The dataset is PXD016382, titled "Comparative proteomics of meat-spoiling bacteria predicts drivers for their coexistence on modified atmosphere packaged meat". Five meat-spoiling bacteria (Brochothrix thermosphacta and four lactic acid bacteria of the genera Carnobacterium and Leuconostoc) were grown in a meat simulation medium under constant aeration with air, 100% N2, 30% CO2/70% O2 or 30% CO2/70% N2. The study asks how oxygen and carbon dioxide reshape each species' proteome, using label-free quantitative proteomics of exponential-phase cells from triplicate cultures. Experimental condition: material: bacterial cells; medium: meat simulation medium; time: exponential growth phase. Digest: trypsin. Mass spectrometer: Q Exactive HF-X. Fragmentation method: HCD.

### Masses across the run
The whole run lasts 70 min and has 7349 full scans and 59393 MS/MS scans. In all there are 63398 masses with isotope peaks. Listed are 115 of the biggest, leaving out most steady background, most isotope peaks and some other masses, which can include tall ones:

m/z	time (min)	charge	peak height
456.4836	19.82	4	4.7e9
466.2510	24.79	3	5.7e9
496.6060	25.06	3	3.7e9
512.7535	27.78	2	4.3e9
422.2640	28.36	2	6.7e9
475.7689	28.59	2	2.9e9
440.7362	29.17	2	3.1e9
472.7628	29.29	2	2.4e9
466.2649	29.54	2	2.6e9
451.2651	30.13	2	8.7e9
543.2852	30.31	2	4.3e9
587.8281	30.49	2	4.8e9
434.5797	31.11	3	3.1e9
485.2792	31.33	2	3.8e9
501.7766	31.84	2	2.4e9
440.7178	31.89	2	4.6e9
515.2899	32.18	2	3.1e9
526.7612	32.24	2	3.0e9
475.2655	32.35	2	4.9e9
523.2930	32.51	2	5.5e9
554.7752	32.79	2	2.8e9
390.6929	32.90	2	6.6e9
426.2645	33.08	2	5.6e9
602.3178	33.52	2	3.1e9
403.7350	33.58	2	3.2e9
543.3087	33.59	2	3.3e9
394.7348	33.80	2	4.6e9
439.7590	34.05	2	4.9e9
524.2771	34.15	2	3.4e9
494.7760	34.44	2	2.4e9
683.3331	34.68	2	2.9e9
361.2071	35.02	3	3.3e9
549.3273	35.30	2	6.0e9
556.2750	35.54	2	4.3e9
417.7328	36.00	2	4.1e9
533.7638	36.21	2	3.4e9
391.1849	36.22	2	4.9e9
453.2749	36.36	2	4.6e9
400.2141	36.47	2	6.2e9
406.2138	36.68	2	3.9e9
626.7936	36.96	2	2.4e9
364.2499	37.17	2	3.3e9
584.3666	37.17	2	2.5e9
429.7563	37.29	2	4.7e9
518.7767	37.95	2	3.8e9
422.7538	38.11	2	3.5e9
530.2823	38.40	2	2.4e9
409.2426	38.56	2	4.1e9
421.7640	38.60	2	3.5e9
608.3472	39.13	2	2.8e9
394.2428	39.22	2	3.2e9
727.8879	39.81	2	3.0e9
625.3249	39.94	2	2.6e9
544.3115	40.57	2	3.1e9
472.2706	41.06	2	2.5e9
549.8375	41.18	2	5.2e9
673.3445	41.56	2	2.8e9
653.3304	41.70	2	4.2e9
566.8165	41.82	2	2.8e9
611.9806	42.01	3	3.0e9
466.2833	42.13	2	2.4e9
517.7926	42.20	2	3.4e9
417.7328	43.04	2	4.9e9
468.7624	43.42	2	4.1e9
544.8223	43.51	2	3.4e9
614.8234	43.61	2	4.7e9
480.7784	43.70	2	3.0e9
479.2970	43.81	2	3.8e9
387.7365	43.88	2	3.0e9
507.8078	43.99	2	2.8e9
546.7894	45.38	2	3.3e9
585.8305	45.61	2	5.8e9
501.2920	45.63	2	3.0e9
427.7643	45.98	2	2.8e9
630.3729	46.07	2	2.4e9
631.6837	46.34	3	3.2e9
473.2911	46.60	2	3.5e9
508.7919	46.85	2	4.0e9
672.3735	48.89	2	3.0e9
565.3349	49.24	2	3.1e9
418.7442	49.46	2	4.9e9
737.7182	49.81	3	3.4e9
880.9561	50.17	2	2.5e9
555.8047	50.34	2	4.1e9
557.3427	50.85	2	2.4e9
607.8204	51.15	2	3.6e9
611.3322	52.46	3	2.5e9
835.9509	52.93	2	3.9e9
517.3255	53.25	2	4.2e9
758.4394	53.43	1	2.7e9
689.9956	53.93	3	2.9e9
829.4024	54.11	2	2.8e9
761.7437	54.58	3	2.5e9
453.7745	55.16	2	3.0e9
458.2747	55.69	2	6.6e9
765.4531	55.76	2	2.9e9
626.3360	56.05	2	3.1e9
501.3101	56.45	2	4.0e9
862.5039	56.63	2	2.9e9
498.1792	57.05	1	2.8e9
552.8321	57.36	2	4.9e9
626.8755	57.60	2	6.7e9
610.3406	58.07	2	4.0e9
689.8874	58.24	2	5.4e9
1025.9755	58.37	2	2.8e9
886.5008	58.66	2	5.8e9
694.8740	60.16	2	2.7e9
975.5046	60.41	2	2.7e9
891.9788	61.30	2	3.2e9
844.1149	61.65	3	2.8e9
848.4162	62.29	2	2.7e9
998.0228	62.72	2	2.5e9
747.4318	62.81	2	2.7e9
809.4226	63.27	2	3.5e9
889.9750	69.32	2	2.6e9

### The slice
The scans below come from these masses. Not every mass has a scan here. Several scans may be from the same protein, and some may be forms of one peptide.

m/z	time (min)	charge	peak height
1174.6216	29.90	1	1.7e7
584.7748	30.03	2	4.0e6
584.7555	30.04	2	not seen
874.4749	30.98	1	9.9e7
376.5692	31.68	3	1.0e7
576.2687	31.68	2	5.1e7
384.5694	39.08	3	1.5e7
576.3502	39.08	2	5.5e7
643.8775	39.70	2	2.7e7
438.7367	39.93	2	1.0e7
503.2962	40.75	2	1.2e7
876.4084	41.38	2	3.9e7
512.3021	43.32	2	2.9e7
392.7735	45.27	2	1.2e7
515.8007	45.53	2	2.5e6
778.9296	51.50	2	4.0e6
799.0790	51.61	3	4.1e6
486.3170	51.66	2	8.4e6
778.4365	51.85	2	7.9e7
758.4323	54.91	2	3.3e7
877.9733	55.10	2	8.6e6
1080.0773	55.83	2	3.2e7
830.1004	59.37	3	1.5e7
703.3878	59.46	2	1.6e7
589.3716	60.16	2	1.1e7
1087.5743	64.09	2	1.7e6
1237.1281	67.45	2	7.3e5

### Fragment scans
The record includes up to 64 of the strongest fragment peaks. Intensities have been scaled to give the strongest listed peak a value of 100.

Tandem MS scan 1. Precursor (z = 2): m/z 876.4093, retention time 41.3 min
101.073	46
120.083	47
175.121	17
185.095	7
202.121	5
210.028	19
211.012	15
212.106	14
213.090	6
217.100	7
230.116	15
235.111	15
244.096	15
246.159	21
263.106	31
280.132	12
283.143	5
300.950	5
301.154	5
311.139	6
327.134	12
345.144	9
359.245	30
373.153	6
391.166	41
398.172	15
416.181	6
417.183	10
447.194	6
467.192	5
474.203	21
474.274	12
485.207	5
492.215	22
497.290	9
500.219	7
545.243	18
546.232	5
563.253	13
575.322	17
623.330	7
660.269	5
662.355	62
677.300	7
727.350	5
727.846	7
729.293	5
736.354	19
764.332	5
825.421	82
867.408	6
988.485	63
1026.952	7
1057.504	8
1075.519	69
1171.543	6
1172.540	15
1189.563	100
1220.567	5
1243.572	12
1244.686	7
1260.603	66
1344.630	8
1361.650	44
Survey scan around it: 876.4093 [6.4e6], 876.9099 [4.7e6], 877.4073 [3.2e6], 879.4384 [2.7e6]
Annotated peaks: 175.121 is y1 | 246.159 is y2 | 359.245 is y3 | 474.274 is y4 | 575.322 is y5 | 662.355 is y6 | 825.421 is y7 | 988.485 is y8 | 1075.519 is y9 | 1189.563 is y10 | 1260.603 is y11 | 1361.650 is y12 | 263.106 is b2 | 391.166 is b3 | 492.215 is b4 | 563.253 is b5 | 677.300 is b6 | 764.332 is b7 | 1057.504 is y9-H2O | 1171.543 is y10-H2O | 1172.540 is y10-NH3 | 1243.572 is y11-NH3 | 1344.630 is y12-NH3 | 736.354 is y13-H2O^2+ | 373.153 is b3-H2O | 474.203 is b4-H2O | 545.243 is b5-H2O | 546.232 is b5-NH3 | 660.269 is b6-NH3 | 235.111 is a2 | 867.408 is prec-H2O^2+ | 202.121 is int QT-CO | 212.106 is int QT-H2O | 230.116 is int QT | 244.096 is int DQ | 283.143 is int QTA-H2O | 301.154 is int QTA | 327.134 is int DQT-H2O | 345.144 is int DQT | 416.181 is int DQTA | 101.073 is immonium Q | 120.083 is immonium F
Best hit: FDQTANSYYSTDIAR (99%)

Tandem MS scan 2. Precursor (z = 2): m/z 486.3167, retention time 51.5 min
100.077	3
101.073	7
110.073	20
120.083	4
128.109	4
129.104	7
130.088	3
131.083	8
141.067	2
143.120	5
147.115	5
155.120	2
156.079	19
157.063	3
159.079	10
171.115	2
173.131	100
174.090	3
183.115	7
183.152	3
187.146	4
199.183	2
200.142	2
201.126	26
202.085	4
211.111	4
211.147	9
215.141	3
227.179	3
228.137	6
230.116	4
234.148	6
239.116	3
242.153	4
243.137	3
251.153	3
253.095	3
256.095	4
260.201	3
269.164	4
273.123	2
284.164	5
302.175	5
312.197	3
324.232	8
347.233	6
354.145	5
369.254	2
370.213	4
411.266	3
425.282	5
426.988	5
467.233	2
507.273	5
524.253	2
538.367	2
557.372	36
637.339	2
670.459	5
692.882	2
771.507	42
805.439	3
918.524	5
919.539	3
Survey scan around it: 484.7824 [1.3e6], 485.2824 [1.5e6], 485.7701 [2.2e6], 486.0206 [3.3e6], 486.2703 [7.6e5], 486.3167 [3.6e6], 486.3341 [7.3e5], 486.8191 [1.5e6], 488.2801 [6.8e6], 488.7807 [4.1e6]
Annotated peaks: 147.115 is y1 | 234.148 is y2 | 347.233 is y3 | 557.372 is y5 | 670.459 is y6 | 771.507 is y7 | 201.126 is b2 | 302.175 is b3 | 129.104 is y1-H2O | 130.088 is y1-NH3 | 183.115 is b2-H2O | 284.164 is b3-H2O | 173.131 is a2 | 183.152 is int LP-CO | 187.146 is int TL-CO | 199.183 is int LI-CO | 211.147 is int LP | 215.141 is int TL | 227.179 is int LI | 312.197 is int TLP | 324.232 is int LPL | 411.266 is int VTLP | 425.282 is int TLPL
Best hit: TVTLPLISK (99%)

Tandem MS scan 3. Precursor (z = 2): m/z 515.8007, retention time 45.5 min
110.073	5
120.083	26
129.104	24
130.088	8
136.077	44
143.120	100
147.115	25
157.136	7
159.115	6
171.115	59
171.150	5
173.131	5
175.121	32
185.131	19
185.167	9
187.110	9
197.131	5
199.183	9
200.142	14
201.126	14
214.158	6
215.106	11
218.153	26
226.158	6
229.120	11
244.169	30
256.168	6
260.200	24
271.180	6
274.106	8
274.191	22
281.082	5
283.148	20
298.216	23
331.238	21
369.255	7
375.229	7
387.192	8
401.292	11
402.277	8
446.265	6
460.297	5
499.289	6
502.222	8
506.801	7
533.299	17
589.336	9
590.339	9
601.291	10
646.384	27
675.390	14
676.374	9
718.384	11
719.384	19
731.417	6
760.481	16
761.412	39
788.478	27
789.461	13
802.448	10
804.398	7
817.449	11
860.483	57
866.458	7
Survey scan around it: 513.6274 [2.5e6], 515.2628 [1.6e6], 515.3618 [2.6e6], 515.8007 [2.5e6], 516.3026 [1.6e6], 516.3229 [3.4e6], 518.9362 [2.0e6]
Annotated peaks: 147.115 is y1 | 260.200 is y2 | 375.229 is y3 | 446.265 is y4 | 533.299 is y5 | 646.384 is y6 | 761.412 is y7 | 860.483 is y8 | 171.115 is b2 | 129.104 is y1-H2O | 130.088 is y1-NH3 | 143.120 is a2 | 274.106 is int SAD | 387.192 is int DLSA
Best hit: AVVDLSADIK (99%)

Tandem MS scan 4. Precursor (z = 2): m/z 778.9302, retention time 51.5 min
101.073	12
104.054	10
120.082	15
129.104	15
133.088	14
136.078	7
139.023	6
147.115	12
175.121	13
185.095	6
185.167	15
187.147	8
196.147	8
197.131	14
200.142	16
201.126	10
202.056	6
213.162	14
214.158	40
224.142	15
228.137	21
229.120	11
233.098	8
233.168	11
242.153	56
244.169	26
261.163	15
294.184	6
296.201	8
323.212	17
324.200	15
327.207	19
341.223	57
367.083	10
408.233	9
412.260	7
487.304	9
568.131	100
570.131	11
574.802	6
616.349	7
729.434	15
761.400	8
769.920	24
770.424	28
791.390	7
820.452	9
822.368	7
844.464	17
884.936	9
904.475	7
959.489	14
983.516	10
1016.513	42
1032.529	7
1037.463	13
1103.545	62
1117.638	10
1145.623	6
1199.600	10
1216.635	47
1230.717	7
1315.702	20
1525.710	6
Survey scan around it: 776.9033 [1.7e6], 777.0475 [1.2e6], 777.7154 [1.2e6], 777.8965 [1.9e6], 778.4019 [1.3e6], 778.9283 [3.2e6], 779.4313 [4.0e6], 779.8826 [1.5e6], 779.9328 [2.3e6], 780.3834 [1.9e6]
Annotated peaks: 175.121 is y1 | 487.304 is y4 | 616.349 is y5 | 729.434 is y6 | 844.464 is y7 | 959.489 is y8 | 1016.513 is y9 | 1103.545 is y10 | 1216.635 is y11 | 1315.702 is y12 | 242.153 is b2 | 341.223 is b3 | 1199.600 is y11-NH3 | 224.142 is b2-H2O | 323.212 is b3-H2O | 324.200 is b3-NH3 | 101.073 is a1 | 214.158 is a2 | 769.920 is prec-H2O^2+ | 185.167 is int LV-CO | 201.126 is int LS | 213.162 is int LV | 229.120 is int DI | 770.424 is prec-H2O^2+ isotope
Best hit: QLVLSGN(deam)DIENVVR (99%)

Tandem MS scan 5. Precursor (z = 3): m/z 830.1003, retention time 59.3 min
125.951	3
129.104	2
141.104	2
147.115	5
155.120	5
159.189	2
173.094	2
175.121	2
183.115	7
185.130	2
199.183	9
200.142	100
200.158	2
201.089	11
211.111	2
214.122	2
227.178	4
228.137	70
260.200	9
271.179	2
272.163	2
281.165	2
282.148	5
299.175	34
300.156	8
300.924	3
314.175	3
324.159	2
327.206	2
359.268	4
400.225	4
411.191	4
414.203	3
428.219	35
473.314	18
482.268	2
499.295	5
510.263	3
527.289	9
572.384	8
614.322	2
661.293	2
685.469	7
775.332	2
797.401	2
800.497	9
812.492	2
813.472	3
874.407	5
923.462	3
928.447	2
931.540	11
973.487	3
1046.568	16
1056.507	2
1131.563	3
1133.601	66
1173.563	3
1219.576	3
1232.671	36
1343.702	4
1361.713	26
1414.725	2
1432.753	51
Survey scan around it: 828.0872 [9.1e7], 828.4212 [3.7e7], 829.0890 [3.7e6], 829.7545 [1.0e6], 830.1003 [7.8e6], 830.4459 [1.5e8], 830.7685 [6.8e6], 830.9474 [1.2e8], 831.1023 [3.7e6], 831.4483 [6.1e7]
Annotated peaks: 175.121 is y1 | 797.401 is y7 | 928.447 is y8 | 1056.507 is y9 | 1219.576 is y10 | 923.462 is y16^2+ | 1131.563 is y20^2+ | 227.178 is b2 | 199.183 is a2
Best hit: LITDTVGQLSQIYQMGEGLEHR (90%)

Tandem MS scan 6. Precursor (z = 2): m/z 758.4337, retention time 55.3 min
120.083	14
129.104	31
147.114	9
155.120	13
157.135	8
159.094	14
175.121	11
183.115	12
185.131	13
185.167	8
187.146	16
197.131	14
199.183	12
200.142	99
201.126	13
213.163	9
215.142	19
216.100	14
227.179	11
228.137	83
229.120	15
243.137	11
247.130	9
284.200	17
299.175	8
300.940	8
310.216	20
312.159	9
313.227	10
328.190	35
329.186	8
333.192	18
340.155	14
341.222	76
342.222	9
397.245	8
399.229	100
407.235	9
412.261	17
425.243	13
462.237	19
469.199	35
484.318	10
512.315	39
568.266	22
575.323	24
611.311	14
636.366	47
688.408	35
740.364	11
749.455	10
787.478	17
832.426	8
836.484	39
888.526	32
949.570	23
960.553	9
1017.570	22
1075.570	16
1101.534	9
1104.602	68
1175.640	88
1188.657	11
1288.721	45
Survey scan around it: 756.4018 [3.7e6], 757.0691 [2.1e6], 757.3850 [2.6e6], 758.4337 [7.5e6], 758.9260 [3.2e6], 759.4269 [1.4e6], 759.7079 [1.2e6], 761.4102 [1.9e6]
Annotated peaks: 175.121 is y1 | 333.192 is y3 | 462.237 is y4 | 575.323 is y5 | 688.408 is y6 | 787.478 is y7 | 888.526 is y8 | 1017.570 is y9 | 1104.602 is y10 | 1175.640 is y11 | 1288.721 is y12 | 228.137 is b2 | 341.222 is b3 | 412.261 is b4 | 611.311 is b6-NH3 | 200.142 is a2 | 313.227 is a3 | 157.135 is int LA-CO | 183.115 is int TV-H2O | 185.131 is int LA | 185.167 is int VI-CO | 199.183 is int LL-CO | 201.126 is int TV | 213.163 is int VI | 215.142 is int LE-CO | 227.179 is int LL | 243.137 is int LE
Best hit: NLLASETVILETGR (99%)

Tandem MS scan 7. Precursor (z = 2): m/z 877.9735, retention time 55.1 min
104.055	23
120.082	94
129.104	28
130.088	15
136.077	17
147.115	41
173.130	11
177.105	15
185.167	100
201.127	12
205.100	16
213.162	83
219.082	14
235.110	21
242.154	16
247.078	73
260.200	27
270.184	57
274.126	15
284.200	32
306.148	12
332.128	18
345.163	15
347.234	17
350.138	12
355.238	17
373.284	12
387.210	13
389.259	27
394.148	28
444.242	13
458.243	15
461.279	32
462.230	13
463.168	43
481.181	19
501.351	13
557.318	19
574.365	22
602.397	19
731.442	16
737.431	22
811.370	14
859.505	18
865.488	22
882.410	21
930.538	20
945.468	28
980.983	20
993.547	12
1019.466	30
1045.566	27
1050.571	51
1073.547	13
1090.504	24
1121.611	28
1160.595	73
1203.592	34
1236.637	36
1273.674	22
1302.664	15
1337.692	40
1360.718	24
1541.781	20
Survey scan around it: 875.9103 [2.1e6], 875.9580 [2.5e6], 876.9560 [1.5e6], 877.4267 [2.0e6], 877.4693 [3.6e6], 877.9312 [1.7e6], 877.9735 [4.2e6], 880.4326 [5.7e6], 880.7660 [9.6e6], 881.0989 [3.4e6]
Annotated peaks: 147.115 is y1 | 260.200 is y2 | 347.234 is y3 | 461.279 is y4 | 574.365 is y5 | 737.431 is y6 | 865.488 is y7 | 993.547 is y8 | 1050.571 is y9 | 1121.611 is y10 | 1236.637 is y11 | 1337.692 is y12 | 1541.781 is y14 | 213.162 is b2 | 270.184 is b3 | 129.104 is y1-H2O | 130.088 is y1-NH3 | 185.167 is a2 | 173.130 is int SI-CO | 177.105 is int GF-CO | 201.127 is int SI | 205.100 is int GF | 306.148 is int GFT | 120.082 is immonium F | 136.077 is immonium Y
Best hit: VLGFTDAGQQYLNSIK picked at isotope +1 (99%)

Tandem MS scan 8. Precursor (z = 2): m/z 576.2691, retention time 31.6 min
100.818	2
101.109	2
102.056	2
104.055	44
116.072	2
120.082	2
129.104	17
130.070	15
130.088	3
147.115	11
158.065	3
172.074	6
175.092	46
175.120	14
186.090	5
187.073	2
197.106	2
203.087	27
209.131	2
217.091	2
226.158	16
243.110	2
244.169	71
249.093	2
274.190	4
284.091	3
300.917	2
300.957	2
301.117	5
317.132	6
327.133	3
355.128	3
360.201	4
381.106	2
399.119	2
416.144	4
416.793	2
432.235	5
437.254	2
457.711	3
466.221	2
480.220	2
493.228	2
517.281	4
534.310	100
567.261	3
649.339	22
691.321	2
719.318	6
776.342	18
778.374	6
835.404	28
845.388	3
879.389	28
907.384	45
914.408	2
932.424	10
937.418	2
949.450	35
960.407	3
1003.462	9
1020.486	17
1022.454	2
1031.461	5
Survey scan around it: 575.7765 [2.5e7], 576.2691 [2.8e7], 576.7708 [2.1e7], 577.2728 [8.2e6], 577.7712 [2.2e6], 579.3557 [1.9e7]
Annotated peaks: 175.120 is y1 | 274.190 is y2 | 437.254 is y3 | 534.310 is y4 | 649.339 is y5 | 778.374 is y6 | 835.404 is y7 | 949.450 is y8 | 1020.486 is y9 | 203.087 is b2 | 317.132 is b3 | 517.281 is y4-NH3 | 932.424 is y8-NH3 | 466.221 is y8-H2O^2+ | 1003.462 is y9-NH3 | 175.092 is a2 | 567.261 is prec-H2O^2+ | 172.074 is int NG | 186.090 is int AN | 187.073 is int GE | 243.110 is int ANG | 301.117 is int NGE | 416.144 is int NGED | 102.056 is immonium E | 104.055 is immonium M
Best hit: MANGEDPYVR (99%)
Probable second peptide in the scan: GRDNFEGMPK, charge 2, m/z 575.78; its peaks: 147.115 is y1 | 244.169 is y2 | 432.235 is y4 | 719.318 is b6 | 776.342 is b7 | 907.384 is b8 | 937.418 is y8

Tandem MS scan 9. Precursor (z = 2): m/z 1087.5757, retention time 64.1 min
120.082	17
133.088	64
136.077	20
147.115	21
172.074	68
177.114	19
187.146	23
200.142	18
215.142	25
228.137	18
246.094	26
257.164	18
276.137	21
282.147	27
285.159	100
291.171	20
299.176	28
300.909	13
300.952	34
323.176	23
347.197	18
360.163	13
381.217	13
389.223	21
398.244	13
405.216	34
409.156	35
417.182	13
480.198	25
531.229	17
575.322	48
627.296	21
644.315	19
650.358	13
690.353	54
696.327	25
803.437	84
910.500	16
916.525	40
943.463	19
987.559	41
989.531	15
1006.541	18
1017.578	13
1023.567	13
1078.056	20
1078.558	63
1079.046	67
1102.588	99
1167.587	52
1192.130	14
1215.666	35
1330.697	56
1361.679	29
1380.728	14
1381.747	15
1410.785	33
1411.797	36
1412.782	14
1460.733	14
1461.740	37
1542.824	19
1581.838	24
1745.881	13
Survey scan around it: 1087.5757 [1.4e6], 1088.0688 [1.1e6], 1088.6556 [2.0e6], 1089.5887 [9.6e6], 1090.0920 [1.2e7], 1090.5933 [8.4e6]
Annotated peaks: 147.115 is y1 | 650.358 is y6 | 910.500 is y8 | 1380.728 is y12 | 246.094 is b2 | 409.156 is b3 | 480.198 is b4 | 1078.056 is prec-H2O^2+ | 1078.558 is prec-NH3^2+ | 120.082 is immonium F | 136.077 is immonium Y
Best hit: NMYAITVNDQIFIFDAGLK picked at isotope +1 (50%)

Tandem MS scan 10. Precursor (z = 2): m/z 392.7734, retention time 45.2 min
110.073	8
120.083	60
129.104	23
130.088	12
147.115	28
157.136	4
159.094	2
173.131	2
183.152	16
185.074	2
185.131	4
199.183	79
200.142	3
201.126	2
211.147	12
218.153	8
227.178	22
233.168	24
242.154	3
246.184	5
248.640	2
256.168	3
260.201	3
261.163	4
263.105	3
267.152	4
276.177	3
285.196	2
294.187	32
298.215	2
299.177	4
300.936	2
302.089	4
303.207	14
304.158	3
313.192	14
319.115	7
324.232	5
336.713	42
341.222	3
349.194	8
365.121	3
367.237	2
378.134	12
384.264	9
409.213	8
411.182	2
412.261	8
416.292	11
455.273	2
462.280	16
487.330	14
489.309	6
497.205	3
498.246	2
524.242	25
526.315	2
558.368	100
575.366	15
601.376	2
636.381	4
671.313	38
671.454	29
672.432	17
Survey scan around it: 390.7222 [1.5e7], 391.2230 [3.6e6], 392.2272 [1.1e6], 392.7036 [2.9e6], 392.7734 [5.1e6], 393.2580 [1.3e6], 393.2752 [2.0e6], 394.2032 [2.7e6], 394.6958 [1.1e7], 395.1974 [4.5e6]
Annotated peaks: 147.115 is y1 | 246.184 is y2 | 303.207 is y3 | 416.292 is y4 | 487.330 is y5 | 558.368 is y6 | 671.454 is y7 | 227.178 is b2 | 298.215 is b3 | 129.104 is y1-H2O | 130.088 is y1-NH3 | 285.196 is y3-H2O | 199.183 is a2 | 242.154 is int ALG | 256.168 is int LAA | 313.192 is int AALG | 341.222 is int ALGV
Best hit: LLAALGVK (99%)
Probable second peptide in the scan: LPIIMAK, charge 2, m/z 393.26; its peaks: 211.147 is b2 | 218.153 is y2 | 324.232 is b3 | 349.194 is y3 | 462.280 is y4 | 575.366 is y5

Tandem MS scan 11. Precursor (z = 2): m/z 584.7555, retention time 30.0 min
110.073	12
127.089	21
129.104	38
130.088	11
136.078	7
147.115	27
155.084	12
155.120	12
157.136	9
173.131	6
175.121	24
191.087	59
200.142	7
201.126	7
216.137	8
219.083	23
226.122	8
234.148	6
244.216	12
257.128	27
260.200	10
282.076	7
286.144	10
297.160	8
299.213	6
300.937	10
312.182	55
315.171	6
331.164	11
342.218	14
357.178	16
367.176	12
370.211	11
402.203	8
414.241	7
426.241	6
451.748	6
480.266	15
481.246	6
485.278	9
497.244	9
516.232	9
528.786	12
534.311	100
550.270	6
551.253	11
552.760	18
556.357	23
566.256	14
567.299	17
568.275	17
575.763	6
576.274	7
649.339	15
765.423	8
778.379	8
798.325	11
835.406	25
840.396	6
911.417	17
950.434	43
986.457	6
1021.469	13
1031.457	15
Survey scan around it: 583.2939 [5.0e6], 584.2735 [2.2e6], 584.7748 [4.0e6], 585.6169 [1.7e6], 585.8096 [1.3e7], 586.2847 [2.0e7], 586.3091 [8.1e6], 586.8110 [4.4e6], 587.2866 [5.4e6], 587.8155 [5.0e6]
Relative to scan 8, this peptide measures about 16.97 Da heavier. Shared peaks include that scan's y1, y4, y5, y6 and y7.
Annotated peaks: 175.121 is y1 | 534.311 is y4 | 649.339 is y5 | 778.379 is y6 | 835.406 is y7 | 950.434 is y8 | 1021.469 is y9 | 219.083 is b2 | 155.084 is b2-CH4SO | 191.087 is a2 | 552.760 is prec-CH4SO^2+ | 136.078 is immonium Y
Best hit: M(ox)AN(deam)GEDPYVR (99%)

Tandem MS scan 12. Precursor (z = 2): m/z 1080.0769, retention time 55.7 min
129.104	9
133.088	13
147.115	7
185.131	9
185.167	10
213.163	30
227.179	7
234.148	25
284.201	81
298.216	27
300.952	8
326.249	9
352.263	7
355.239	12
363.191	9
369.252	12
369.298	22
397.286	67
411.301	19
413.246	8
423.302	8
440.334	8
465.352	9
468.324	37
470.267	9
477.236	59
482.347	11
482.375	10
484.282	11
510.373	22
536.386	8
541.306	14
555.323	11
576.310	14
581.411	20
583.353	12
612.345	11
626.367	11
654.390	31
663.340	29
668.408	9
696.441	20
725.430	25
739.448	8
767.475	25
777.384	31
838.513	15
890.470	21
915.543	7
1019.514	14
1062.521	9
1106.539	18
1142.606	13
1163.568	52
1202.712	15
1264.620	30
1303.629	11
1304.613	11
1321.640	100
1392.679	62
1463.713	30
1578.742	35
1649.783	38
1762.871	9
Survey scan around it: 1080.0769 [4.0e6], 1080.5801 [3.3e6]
Annotated peaks: 147.115 is y1 | 234.148 is y2 | 363.191 is y3 | 477.236 is y4 | 576.310 is y5 | 663.340 is y6 | 777.384 is y7 | 890.470 is y8 | 1019.514 is y9 | 1106.539 is y10 | 1163.568 is y11 | 1264.620 is y12 | 1321.640 is y13 | 1392.679 is y14 | 1463.713 is y15 | 1578.742 is y16 | 1649.783 is y17 | 1762.871 is y18 | 213.163 is b2 | 284.201 is b3 | 397.286 is b4 | 510.373 is b5 | 581.411 is b6 | 696.441 is b7 | 767.475 is b8 | 838.513 is b9 | 129.104 is y1-H2O | 1303.629 is y13-H2O | 1304.613 is y13-NH3 | 185.167 is a2 | 482.375 is a5 | 185.131 is int LA | 227.179 is int LL | 298.216 is int LAL | 369.252 is int ALLA | 411.301 is int LALL | 413.246 is int LLAD
Best hit: VLALLADAAGTGSELNSVNESK (99%)

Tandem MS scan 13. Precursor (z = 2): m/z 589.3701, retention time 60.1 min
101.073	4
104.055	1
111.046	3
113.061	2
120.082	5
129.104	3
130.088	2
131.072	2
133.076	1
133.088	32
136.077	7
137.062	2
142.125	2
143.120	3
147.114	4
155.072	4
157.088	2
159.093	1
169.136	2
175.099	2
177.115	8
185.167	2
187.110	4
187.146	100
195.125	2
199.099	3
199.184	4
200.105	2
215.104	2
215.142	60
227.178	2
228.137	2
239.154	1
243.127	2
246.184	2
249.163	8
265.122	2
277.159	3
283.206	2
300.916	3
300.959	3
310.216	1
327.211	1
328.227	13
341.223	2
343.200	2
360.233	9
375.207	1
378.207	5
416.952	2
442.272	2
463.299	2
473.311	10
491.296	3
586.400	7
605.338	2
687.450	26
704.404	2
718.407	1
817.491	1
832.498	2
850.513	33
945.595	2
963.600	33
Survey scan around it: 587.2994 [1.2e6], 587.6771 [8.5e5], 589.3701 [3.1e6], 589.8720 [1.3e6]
Annotated peaks: 147.114 is y1 | 246.184 is y2 | 473.311 is y4 | 586.400 is y5 | 687.450 is y6 | 850.513 is y7 | 963.600 is y8 | 215.142 is b2 | 328.227 is b3 | 491.296 is b4 | 129.104 is y1-H2O | 130.088 is y1-NH3 | 343.200 is y3-NH3 | 832.498 is y7-H2O | 945.595 is y8-H2O | 310.216 is b3-H2O | 187.146 is a2 | 463.299 is a4 | 199.184 is int LL-CO | 227.178 is int LL | 228.137 is int LN | 249.163 is int LY-CO | 265.122 is int YT | 277.159 is int LY | 341.223 is int LLN | 378.207 is int LYT | 442.272 is int TLLN | 136.077 is immonium Y
Best hit: TLLYTLLNVK (99%)

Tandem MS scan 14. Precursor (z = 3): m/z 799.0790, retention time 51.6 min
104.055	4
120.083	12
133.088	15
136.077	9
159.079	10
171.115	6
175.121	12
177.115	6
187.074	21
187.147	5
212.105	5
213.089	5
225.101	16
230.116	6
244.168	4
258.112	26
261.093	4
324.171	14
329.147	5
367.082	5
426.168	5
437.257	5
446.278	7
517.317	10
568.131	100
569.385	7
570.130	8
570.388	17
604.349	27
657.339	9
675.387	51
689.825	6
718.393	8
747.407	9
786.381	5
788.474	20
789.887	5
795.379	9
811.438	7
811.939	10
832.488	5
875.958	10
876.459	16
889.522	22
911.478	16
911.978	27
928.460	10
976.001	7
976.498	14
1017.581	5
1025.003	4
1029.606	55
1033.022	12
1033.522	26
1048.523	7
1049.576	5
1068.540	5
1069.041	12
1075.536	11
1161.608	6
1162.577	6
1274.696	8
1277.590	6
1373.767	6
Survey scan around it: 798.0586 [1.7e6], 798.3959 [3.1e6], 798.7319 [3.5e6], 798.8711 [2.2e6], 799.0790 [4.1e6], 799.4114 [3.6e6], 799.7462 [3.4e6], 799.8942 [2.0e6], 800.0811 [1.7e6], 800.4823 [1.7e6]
Annotated peaks: 175.121 is y1 | 446.278 is y4 | 517.317 is y5 | 604.349 is y6 | 675.387 is y7 | 788.474 is y8 | 889.522 is y9 | 1017.581 is y10 | 171.115 is b2 | 928.460 is b9 | 1075.536 is b10 | 1162.577 is b11 | 1277.590 is b12 | 689.825 is b13^2+ | 1068.540 is y20-H2O^2+ | 795.379 is b15-H2O^2+ | 212.105 is int ASA-H2O | 230.116 is int ASA | 120.083 is immonium F | 136.077 is immonium Y | 1069.041 is y20-H2O^2+ isotope
Best hit: VAAGYHDTLFSDTQTIASASAIR (99%)
Probable second peptide in the scan: SHVLLDNLTVEMAR, charge 2, m/z 799.44; its peaks: 225.101 is b2 | 324.171 is b3 | 437.257 is b4 | 1048.523 is y9 | 1161.608 is y10 | 1274.696 is y11 | 1373.767 is y12

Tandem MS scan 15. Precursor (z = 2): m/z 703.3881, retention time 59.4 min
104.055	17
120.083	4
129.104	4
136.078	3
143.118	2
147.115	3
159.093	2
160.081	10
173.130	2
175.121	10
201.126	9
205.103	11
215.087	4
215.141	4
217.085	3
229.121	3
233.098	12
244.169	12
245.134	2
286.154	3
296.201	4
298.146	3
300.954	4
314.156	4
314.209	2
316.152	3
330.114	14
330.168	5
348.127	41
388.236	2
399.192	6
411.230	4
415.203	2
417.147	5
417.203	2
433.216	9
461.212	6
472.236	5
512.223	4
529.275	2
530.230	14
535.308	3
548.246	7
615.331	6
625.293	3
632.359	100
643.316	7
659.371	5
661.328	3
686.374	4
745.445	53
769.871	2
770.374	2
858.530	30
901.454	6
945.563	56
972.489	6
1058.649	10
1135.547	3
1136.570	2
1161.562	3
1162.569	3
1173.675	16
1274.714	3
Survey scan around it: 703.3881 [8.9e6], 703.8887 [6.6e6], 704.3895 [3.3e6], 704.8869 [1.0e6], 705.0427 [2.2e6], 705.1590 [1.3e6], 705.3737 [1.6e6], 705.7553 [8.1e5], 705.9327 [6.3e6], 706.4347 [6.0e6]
Annotated peaks: 175.121 is y1 | 388.236 is y4 | 535.308 is y5 | 632.359 is y6 | 745.445 is y7 | 858.530 is y8 | 945.563 is y9 | 1058.649 is y10 | 1173.675 is y11 | 233.098 is b2 | 348.127 is b3 | 461.212 is b4 | 548.246 is b5 | 661.328 is b6 | 615.331 is y6-NH3 | 215.087 is b2-H2O | 330.114 is b3-H2O | 530.230 is b5-H2O | 643.316 is b6-H2O | 205.103 is a2 | 433.216 is a4 | 173.130 is int LS-CO | 201.126 is int LS | 217.085 is int TD | 229.121 is int DL | 296.201 is int LSI-H2O | 298.146 is int DLS-H2O | 314.209 is int LSI | 316.152 is int DLS | 330.168 is int TDL | 417.203 is int TDLS | 104.055 is immonium M | 120.083 is immonium F
Best hit: MTDLSIIPFGGVR (99%)

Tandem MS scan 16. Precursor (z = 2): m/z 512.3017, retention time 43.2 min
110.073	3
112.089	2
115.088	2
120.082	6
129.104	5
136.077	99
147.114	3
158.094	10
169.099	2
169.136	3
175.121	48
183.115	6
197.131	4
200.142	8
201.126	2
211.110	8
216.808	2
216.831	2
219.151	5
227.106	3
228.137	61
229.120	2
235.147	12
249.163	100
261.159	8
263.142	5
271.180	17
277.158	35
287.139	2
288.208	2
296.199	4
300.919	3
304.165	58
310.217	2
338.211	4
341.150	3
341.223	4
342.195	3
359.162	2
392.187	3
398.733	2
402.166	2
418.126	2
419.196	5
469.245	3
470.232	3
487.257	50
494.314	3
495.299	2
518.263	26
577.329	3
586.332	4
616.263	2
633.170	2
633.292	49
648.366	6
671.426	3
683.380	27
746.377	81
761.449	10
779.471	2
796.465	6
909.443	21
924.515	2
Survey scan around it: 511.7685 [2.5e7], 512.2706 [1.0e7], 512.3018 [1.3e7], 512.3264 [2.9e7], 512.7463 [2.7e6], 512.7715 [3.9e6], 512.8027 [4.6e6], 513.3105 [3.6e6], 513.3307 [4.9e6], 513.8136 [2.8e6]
Annotated peaks: 147.114 is y1 | 261.159 is y2 | 487.257 is y4 | 586.332 is y5 | 683.380 is y6 | 342.195 is y6^2+ | 796.465 is y7 | 398.733 is y7^2+ | 228.137 is b2 | 341.223 is b3 | 129.104 is y1-H2O | 469.245 is y4-H2O | 470.232 is y4-NH3 | 211.110 is b2-NH3 | 200.142 is a2 | 310.217 is int LPV | 341.150 is int PEN
Best hit: LNLPVPENK (99%)

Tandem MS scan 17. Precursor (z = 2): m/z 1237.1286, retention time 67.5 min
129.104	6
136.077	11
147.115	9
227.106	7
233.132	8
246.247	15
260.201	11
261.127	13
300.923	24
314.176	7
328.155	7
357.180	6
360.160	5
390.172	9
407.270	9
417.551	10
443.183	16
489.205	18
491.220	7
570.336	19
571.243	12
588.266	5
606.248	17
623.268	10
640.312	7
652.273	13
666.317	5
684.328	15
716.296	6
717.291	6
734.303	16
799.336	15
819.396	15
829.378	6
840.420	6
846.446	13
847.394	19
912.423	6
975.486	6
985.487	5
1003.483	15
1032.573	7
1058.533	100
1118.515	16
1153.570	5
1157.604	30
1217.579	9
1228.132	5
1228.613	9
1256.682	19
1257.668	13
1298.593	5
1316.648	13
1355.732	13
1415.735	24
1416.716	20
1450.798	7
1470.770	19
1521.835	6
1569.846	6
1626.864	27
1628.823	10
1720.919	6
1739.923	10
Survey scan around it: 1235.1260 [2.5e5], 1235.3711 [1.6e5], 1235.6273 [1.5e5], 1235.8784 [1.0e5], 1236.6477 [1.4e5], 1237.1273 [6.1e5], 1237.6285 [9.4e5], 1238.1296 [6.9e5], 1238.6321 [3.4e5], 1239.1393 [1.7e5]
Annotated peaks: 147.115 is y1 | 260.201 is y2 | 407.270 is y3 | 570.336 is y4 | 846.446 is y6 | 1058.533 is y8 | 1157.604 is y9 | 1256.682 is y10 | 1355.732 is y11 | 1470.770 is y12 | 1569.846 is y13 | 1626.864 is y14 | 261.127 is b2 | 390.172 is b3 | 491.220 is b4 | 606.248 is b5 | 734.303 is b6 | 847.394 is b7 | 1003.483 is b9 | 1118.515 is b10 | 1217.579 is b11 | 1316.648 is b12 | 1415.735 is b13 | 129.104 is y1-H2O | 716.296 is b6-H2O | 717.291 is b6-NH3 | 829.378 is b7-H2O | 985.487 is b9-H2O | 233.132 is a2 | 819.396 is a7 | 975.486 is a9 | 1228.132 is prec-H2O^2+ | 1228.613 is prec-NH3^2+ | 227.106 is int PE | 314.176 is int VDV | 328.155 is int PET | 357.180 is int DQL | 360.160 is int PDF | 443.183 is int PETD | 489.205 is int PDFE | 571.243 is int PETDQ | 652.273 is int PDFEY | 684.328 is int PETDQL | 799.336 is int PDFEYF | 136.077 is immonium Y
Best hit: YPETDQLGVDVVVPDFEYFIK (98%)

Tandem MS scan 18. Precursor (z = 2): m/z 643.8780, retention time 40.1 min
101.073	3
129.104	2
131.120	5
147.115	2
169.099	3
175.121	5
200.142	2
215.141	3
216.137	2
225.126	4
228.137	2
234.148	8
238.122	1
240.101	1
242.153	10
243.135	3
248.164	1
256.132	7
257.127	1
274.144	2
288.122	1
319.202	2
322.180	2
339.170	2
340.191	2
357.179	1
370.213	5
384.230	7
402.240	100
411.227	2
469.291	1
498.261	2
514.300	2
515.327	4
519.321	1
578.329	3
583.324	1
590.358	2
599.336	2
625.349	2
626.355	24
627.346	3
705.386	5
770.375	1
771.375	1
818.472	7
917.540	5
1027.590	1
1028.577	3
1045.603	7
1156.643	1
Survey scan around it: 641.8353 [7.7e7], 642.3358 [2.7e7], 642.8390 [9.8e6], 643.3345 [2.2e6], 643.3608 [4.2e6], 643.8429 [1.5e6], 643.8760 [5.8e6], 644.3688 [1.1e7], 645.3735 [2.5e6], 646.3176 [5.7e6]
Annotated peaks: 147.115 is y1 | 248.164 is y2 | 319.202 is y3 | 519.321 is y5 | 590.358 is y6 | 705.386 is y7 | 818.472 is y8 | 917.540 is y9 | 1045.603 is y10 | 242.153 is b2 | 370.213 is b3 | 129.104 is y1-H2O | 1027.590 is y10-H2O | 1028.577 is y10-NH3 | 514.300 is y10-H2O^2+ | 1156.643 is y11-NH3 | 578.329 is y11-H2O^2+ | 225.126 is b2-NH3 | 288.122 is int DAT | 101.073 is immonium Q
Best hit: IQQVIDATVATK (99%)

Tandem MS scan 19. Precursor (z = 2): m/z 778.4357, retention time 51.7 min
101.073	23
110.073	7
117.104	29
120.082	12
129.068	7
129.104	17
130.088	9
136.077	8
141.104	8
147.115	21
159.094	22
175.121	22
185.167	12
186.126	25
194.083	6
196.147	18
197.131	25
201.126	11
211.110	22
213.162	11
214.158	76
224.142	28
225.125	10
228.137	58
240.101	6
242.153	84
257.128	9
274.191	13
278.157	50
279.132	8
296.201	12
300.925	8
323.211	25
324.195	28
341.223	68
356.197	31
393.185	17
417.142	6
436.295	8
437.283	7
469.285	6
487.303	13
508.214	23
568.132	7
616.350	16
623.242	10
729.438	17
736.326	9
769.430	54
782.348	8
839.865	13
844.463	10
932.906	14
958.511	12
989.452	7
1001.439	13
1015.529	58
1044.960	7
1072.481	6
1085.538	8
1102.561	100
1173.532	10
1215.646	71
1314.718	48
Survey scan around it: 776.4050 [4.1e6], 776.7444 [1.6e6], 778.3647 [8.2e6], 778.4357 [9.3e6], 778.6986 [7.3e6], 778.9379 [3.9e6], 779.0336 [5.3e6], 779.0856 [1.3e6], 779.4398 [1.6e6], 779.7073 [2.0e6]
Relative to scan 4, this peptide measures about 0.99 Da lighter. Shared peaks include that scan's b2, b3, y1, y4, y5, y6 and y7. Moved by the same mass: scan 4's y8 to 958.511, y9 to 1015.529, y10 to 1102.561, y11 to 1215.646, y12 to 1314.718.
Annotated peaks: 175.121 is y1 | 274.191 is y2 | 487.303 is y4 | 616.350 is y5 | 729.438 is y6 | 844.463 is y7 | 958.511 is y8 | 1015.529 is y9 | 1102.561 is y10 | 1215.646 is y11 | 1314.718 is y12 | 242.153 is b2 | 341.223 is b3 | 1085.538 is y10-NH3 | 224.142 is b2-H2O | 225.125 is b2-NH3 | 323.211 is b3-H2O | 324.195 is b3-NH3 | 436.295 is b4-H2O | 437.283 is b4-NH3 | 101.073 is a1 | 214.158 is a2 | 769.430 is prec-H2O^2+ | 185.167 is int LV-CO | 201.126 is int LS | 213.162 is int LV
Best hit: QLVLSGNDIENVVR (99%)

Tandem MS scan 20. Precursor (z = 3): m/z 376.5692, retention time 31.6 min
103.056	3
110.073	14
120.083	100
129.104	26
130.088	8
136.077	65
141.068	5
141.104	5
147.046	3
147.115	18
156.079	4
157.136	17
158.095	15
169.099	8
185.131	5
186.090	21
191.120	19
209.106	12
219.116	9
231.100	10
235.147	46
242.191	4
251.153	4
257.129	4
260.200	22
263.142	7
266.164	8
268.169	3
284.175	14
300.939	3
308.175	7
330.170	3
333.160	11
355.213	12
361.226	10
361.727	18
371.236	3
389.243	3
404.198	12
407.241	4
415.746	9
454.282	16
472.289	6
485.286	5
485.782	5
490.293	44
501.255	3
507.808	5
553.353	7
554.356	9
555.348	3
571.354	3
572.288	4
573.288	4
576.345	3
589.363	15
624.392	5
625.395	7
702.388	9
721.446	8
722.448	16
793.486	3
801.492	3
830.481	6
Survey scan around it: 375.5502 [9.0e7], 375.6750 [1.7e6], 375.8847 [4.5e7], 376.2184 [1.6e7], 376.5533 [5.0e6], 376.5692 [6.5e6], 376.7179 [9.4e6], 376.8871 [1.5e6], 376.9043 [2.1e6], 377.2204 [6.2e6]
Annotated peaks: 147.115 is y1 | 260.200 is y2 | 702.388 is y6 | 830.481 is y7 | 415.746 is y7^2+ | 472.289 is y8^2+ | 507.808 is y9^2+ | 185.131 is b2 | 129.104 is y1-H2O | 130.088 is y1-NH3 | 242.191 is y2-H2O | 157.136 is a2
Best hit: LAIKDQQALK (90%)

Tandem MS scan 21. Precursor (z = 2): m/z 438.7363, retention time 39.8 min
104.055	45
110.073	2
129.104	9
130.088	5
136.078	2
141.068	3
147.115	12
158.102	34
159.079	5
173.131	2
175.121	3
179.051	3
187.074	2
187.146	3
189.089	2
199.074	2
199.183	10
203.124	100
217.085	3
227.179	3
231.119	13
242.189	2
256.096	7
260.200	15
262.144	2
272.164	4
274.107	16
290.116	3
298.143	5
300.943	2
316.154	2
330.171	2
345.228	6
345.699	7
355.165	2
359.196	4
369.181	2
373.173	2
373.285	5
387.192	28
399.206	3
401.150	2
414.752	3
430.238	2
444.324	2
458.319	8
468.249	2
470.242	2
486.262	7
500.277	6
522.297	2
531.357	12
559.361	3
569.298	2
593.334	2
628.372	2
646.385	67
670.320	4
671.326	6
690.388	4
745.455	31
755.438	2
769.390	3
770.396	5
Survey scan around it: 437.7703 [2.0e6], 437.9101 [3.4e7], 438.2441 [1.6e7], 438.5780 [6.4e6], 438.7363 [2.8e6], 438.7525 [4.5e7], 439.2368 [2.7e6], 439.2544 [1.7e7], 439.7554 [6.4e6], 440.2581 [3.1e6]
Annotated peaks: 147.115 is y1 | 262.144 is y2 | 522.297 is y4 | 593.334 is y5 | 690.388 is y6 | 345.699 is y6^2+ | 187.074 is b2 | 355.165 is b4 | 468.249 is b5 | 129.104 is y1-H2O | 130.088 is y1-NH3 | 159.079 is a2
Best hit: GEPALFDK (90%)
Probable second peptide in the scan: MVDSALIK, charge 2, m/z 438.75; its peaks: 231.119 is b2 | 260.200 is y2 | 373.285 is y3 | 444.324 is y4 | 531.357 is y5 | 646.385 is y6 | 745.455 is y7

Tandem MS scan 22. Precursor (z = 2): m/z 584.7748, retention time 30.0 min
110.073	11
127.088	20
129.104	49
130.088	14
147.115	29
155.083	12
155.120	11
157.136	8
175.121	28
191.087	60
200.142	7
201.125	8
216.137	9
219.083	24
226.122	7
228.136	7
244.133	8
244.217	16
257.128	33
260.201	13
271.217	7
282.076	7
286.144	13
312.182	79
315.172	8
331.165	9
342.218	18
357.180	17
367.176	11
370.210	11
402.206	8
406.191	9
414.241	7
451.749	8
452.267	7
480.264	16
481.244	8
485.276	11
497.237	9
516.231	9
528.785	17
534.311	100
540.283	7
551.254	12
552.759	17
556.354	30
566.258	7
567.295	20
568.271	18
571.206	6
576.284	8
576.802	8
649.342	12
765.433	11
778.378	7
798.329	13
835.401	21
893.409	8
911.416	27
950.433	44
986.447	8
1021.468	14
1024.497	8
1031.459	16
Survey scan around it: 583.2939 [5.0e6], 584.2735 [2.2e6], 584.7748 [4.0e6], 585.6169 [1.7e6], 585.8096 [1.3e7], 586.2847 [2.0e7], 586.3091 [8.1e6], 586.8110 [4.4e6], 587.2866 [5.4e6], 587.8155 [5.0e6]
The same precursor as scan 11 and at about the same time. Shared peaks include that scan's b2, y1, y4, y5, y6, y7, y8 and y9.
Annotated peaks: 175.121 is y1 | 534.311 is y4 | 649.342 is y5 | 778.378 is y6 | 835.401 is y7 | 950.433 is y8 | 1021.468 is y9 | 219.083 is b2 | 155.083 is b2-CH4SO | 571.206 is b6-CH4SO | 191.087 is a2 | 552.759 is prec-CH4SO^2+
Best hit: M(ox)AN(deam)GEDPYVR (90%)

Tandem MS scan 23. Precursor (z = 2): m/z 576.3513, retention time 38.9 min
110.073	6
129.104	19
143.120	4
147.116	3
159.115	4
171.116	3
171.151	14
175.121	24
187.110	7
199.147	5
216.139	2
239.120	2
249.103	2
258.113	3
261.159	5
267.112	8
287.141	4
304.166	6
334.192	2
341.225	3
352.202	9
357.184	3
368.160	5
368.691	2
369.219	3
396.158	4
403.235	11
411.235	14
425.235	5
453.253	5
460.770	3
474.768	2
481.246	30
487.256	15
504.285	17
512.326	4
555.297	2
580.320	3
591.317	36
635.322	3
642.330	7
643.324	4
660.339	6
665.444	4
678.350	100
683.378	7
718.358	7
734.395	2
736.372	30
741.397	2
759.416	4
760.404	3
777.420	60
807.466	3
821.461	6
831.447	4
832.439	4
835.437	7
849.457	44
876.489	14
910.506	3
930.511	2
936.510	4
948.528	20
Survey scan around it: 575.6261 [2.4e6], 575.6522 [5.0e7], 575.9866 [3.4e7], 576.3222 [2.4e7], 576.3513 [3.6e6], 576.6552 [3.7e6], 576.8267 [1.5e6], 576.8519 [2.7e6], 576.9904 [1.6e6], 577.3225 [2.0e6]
Relative to scan 16, the neutral mass is about 128.10 Da heavier. The peaks in common include that scan's y1, y2, y4 and y6.
Annotated peaks: 147.116 is y1 | 261.159 is y2 | 487.256 is y4 | 683.378 is y6 | 910.506 is y8 | 665.444 is b6 | 129.104 is y1-H2O
Best hit: KLNLPVPENK (90%)

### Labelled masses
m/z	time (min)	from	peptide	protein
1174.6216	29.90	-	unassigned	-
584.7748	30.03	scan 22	M(ox)AN(deam)GEDPYVR	Zn-dependent hydrolase, RNA-metabolising, CPSF 100 kDa analog (A0ABP2B2D8)
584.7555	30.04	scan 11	M(ox)AN(deam)GEDPYVR	Zn-dependent hydrolase, RNA-metabolising, CPSF 100 kDa analog (A0ABP2B2D8)
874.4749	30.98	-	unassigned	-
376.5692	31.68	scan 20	LAIKDQQALK	Zn-dependent hydrolase, RNA-metabolising, CPSF 100 kDa analog (A0ABP2B2D8)
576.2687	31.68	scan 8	MANGEDPYVR	Zn-dependent hydrolase, RNA-metabolising, CPSF 100 kDa analog (A0ABP2B2D8)
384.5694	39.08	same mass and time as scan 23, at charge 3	KLNLPVPENK	Zn-dependent hydrolase, RNA-metabolising, CPSF 100 kDa analog (A0ABP2B2D8)
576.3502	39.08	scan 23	KLNLPVPENK	Zn-dependent hydrolase, RNA-metabolising, CPSF 100 kDa analog (A0ABP2B2D8)
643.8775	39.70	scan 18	IQQVIDATVATK	Zn-dependent hydrolase, RNA-metabolising, CPSF 100 kDa analog (A0ABP2B2D8)
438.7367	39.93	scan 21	GEPALFDK	tmcAL
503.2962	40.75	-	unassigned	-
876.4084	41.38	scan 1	FDQTANSYYSTDIAR	Zn-dependent hydrolase, RNA-metabolising, CPSF 100 kDa analog (A0ABP2B2D8)
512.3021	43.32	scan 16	LNLPVPENK	Zn-dependent hydrolase, RNA-metabolising, CPSF 100 kDa analog (A0ABP2B2D8)
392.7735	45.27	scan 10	LLAALGVK	tmcAL
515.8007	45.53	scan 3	AVVDLSADIK	tmcAL
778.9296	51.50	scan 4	QLVLSGN(deam)DIENVVR	Zn-dependent hydrolase, RNA-metabolising, CPSF 100 kDa analog (A0ABP2B2D8)
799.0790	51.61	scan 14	VAAGYHDTLFSDTQTIASASAIR	tmcAL
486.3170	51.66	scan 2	TVTLPLISK	tmcAL
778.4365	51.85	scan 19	QLVLSGNDIENVVR	Zn-dependent hydrolase, RNA-metabolising, CPSF 100 kDa analog (A0ABP2B2D8)
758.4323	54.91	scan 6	NLLASETVILETGR	Zn-dependent hydrolase, RNA-metabolising, CPSF 100 kDa analog (A0ABP2B2D8)
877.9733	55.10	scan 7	VLGFTDAGQQYLNSIK picked at isotope +1	tmcAL
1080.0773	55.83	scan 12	VLALLADAAGTGSELNSVNESK	Zn-dependent hydrolase, RNA-metabolising, CPSF 100 kDa analog (A0ABP2B2D8)
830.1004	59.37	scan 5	LITDTVGQLSQIYQMGEGLEHR	tmcAL
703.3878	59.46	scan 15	MTDLSIIPFGGVR	Zn-dependent hydrolase, RNA-metabolising, CPSF 100 kDa analog (A0ABP2B2D8)
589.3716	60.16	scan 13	TLLYTLLNVK	tmcAL
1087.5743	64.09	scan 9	NMYAITVNDQIFIFDAGLK picked at isotope +1 (uncertain)	Zn-dependent hydrolase, RNA-metabolising, CPSF 100 kDa analog (A0ABP2B2D8), if the peptide is right
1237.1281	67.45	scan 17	YPETDQLGVDVVVPDFEYFIK	Zn-dependent hydrolase, RNA-metabolising, CPSF 100 kDa analog (A0ABP2B2D8)

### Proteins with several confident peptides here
- Scans 1, 4, 6, 8, 11, 12, 15, 16, 17, 18, 19, 20, 22 and 23: 11 peptides of Zn-dependent hydrolase, RNA-metabolising, CPSF 100 kDa analog (C122C_1858, A0ABP2B2D8). These scans cover residues 1-13, 37-57, 101-110, 163-177, 186-207, 236-247, 249-262, 269-278, 288-301 and 312-321 of its 600 residues. Scan 9 may belong here too.
- Scans 2, 3, 5, 7, 10, 13, 14 and 21: 8 peptides of tRNA(Met) cytidine acetate ligase (tmcAL, A0A9Q3SW14). These scans cover residues 45-52, 89-96, 162-171, 178-200, 244-265, 299-308, 323-338 and 340-348 of its 392 residues.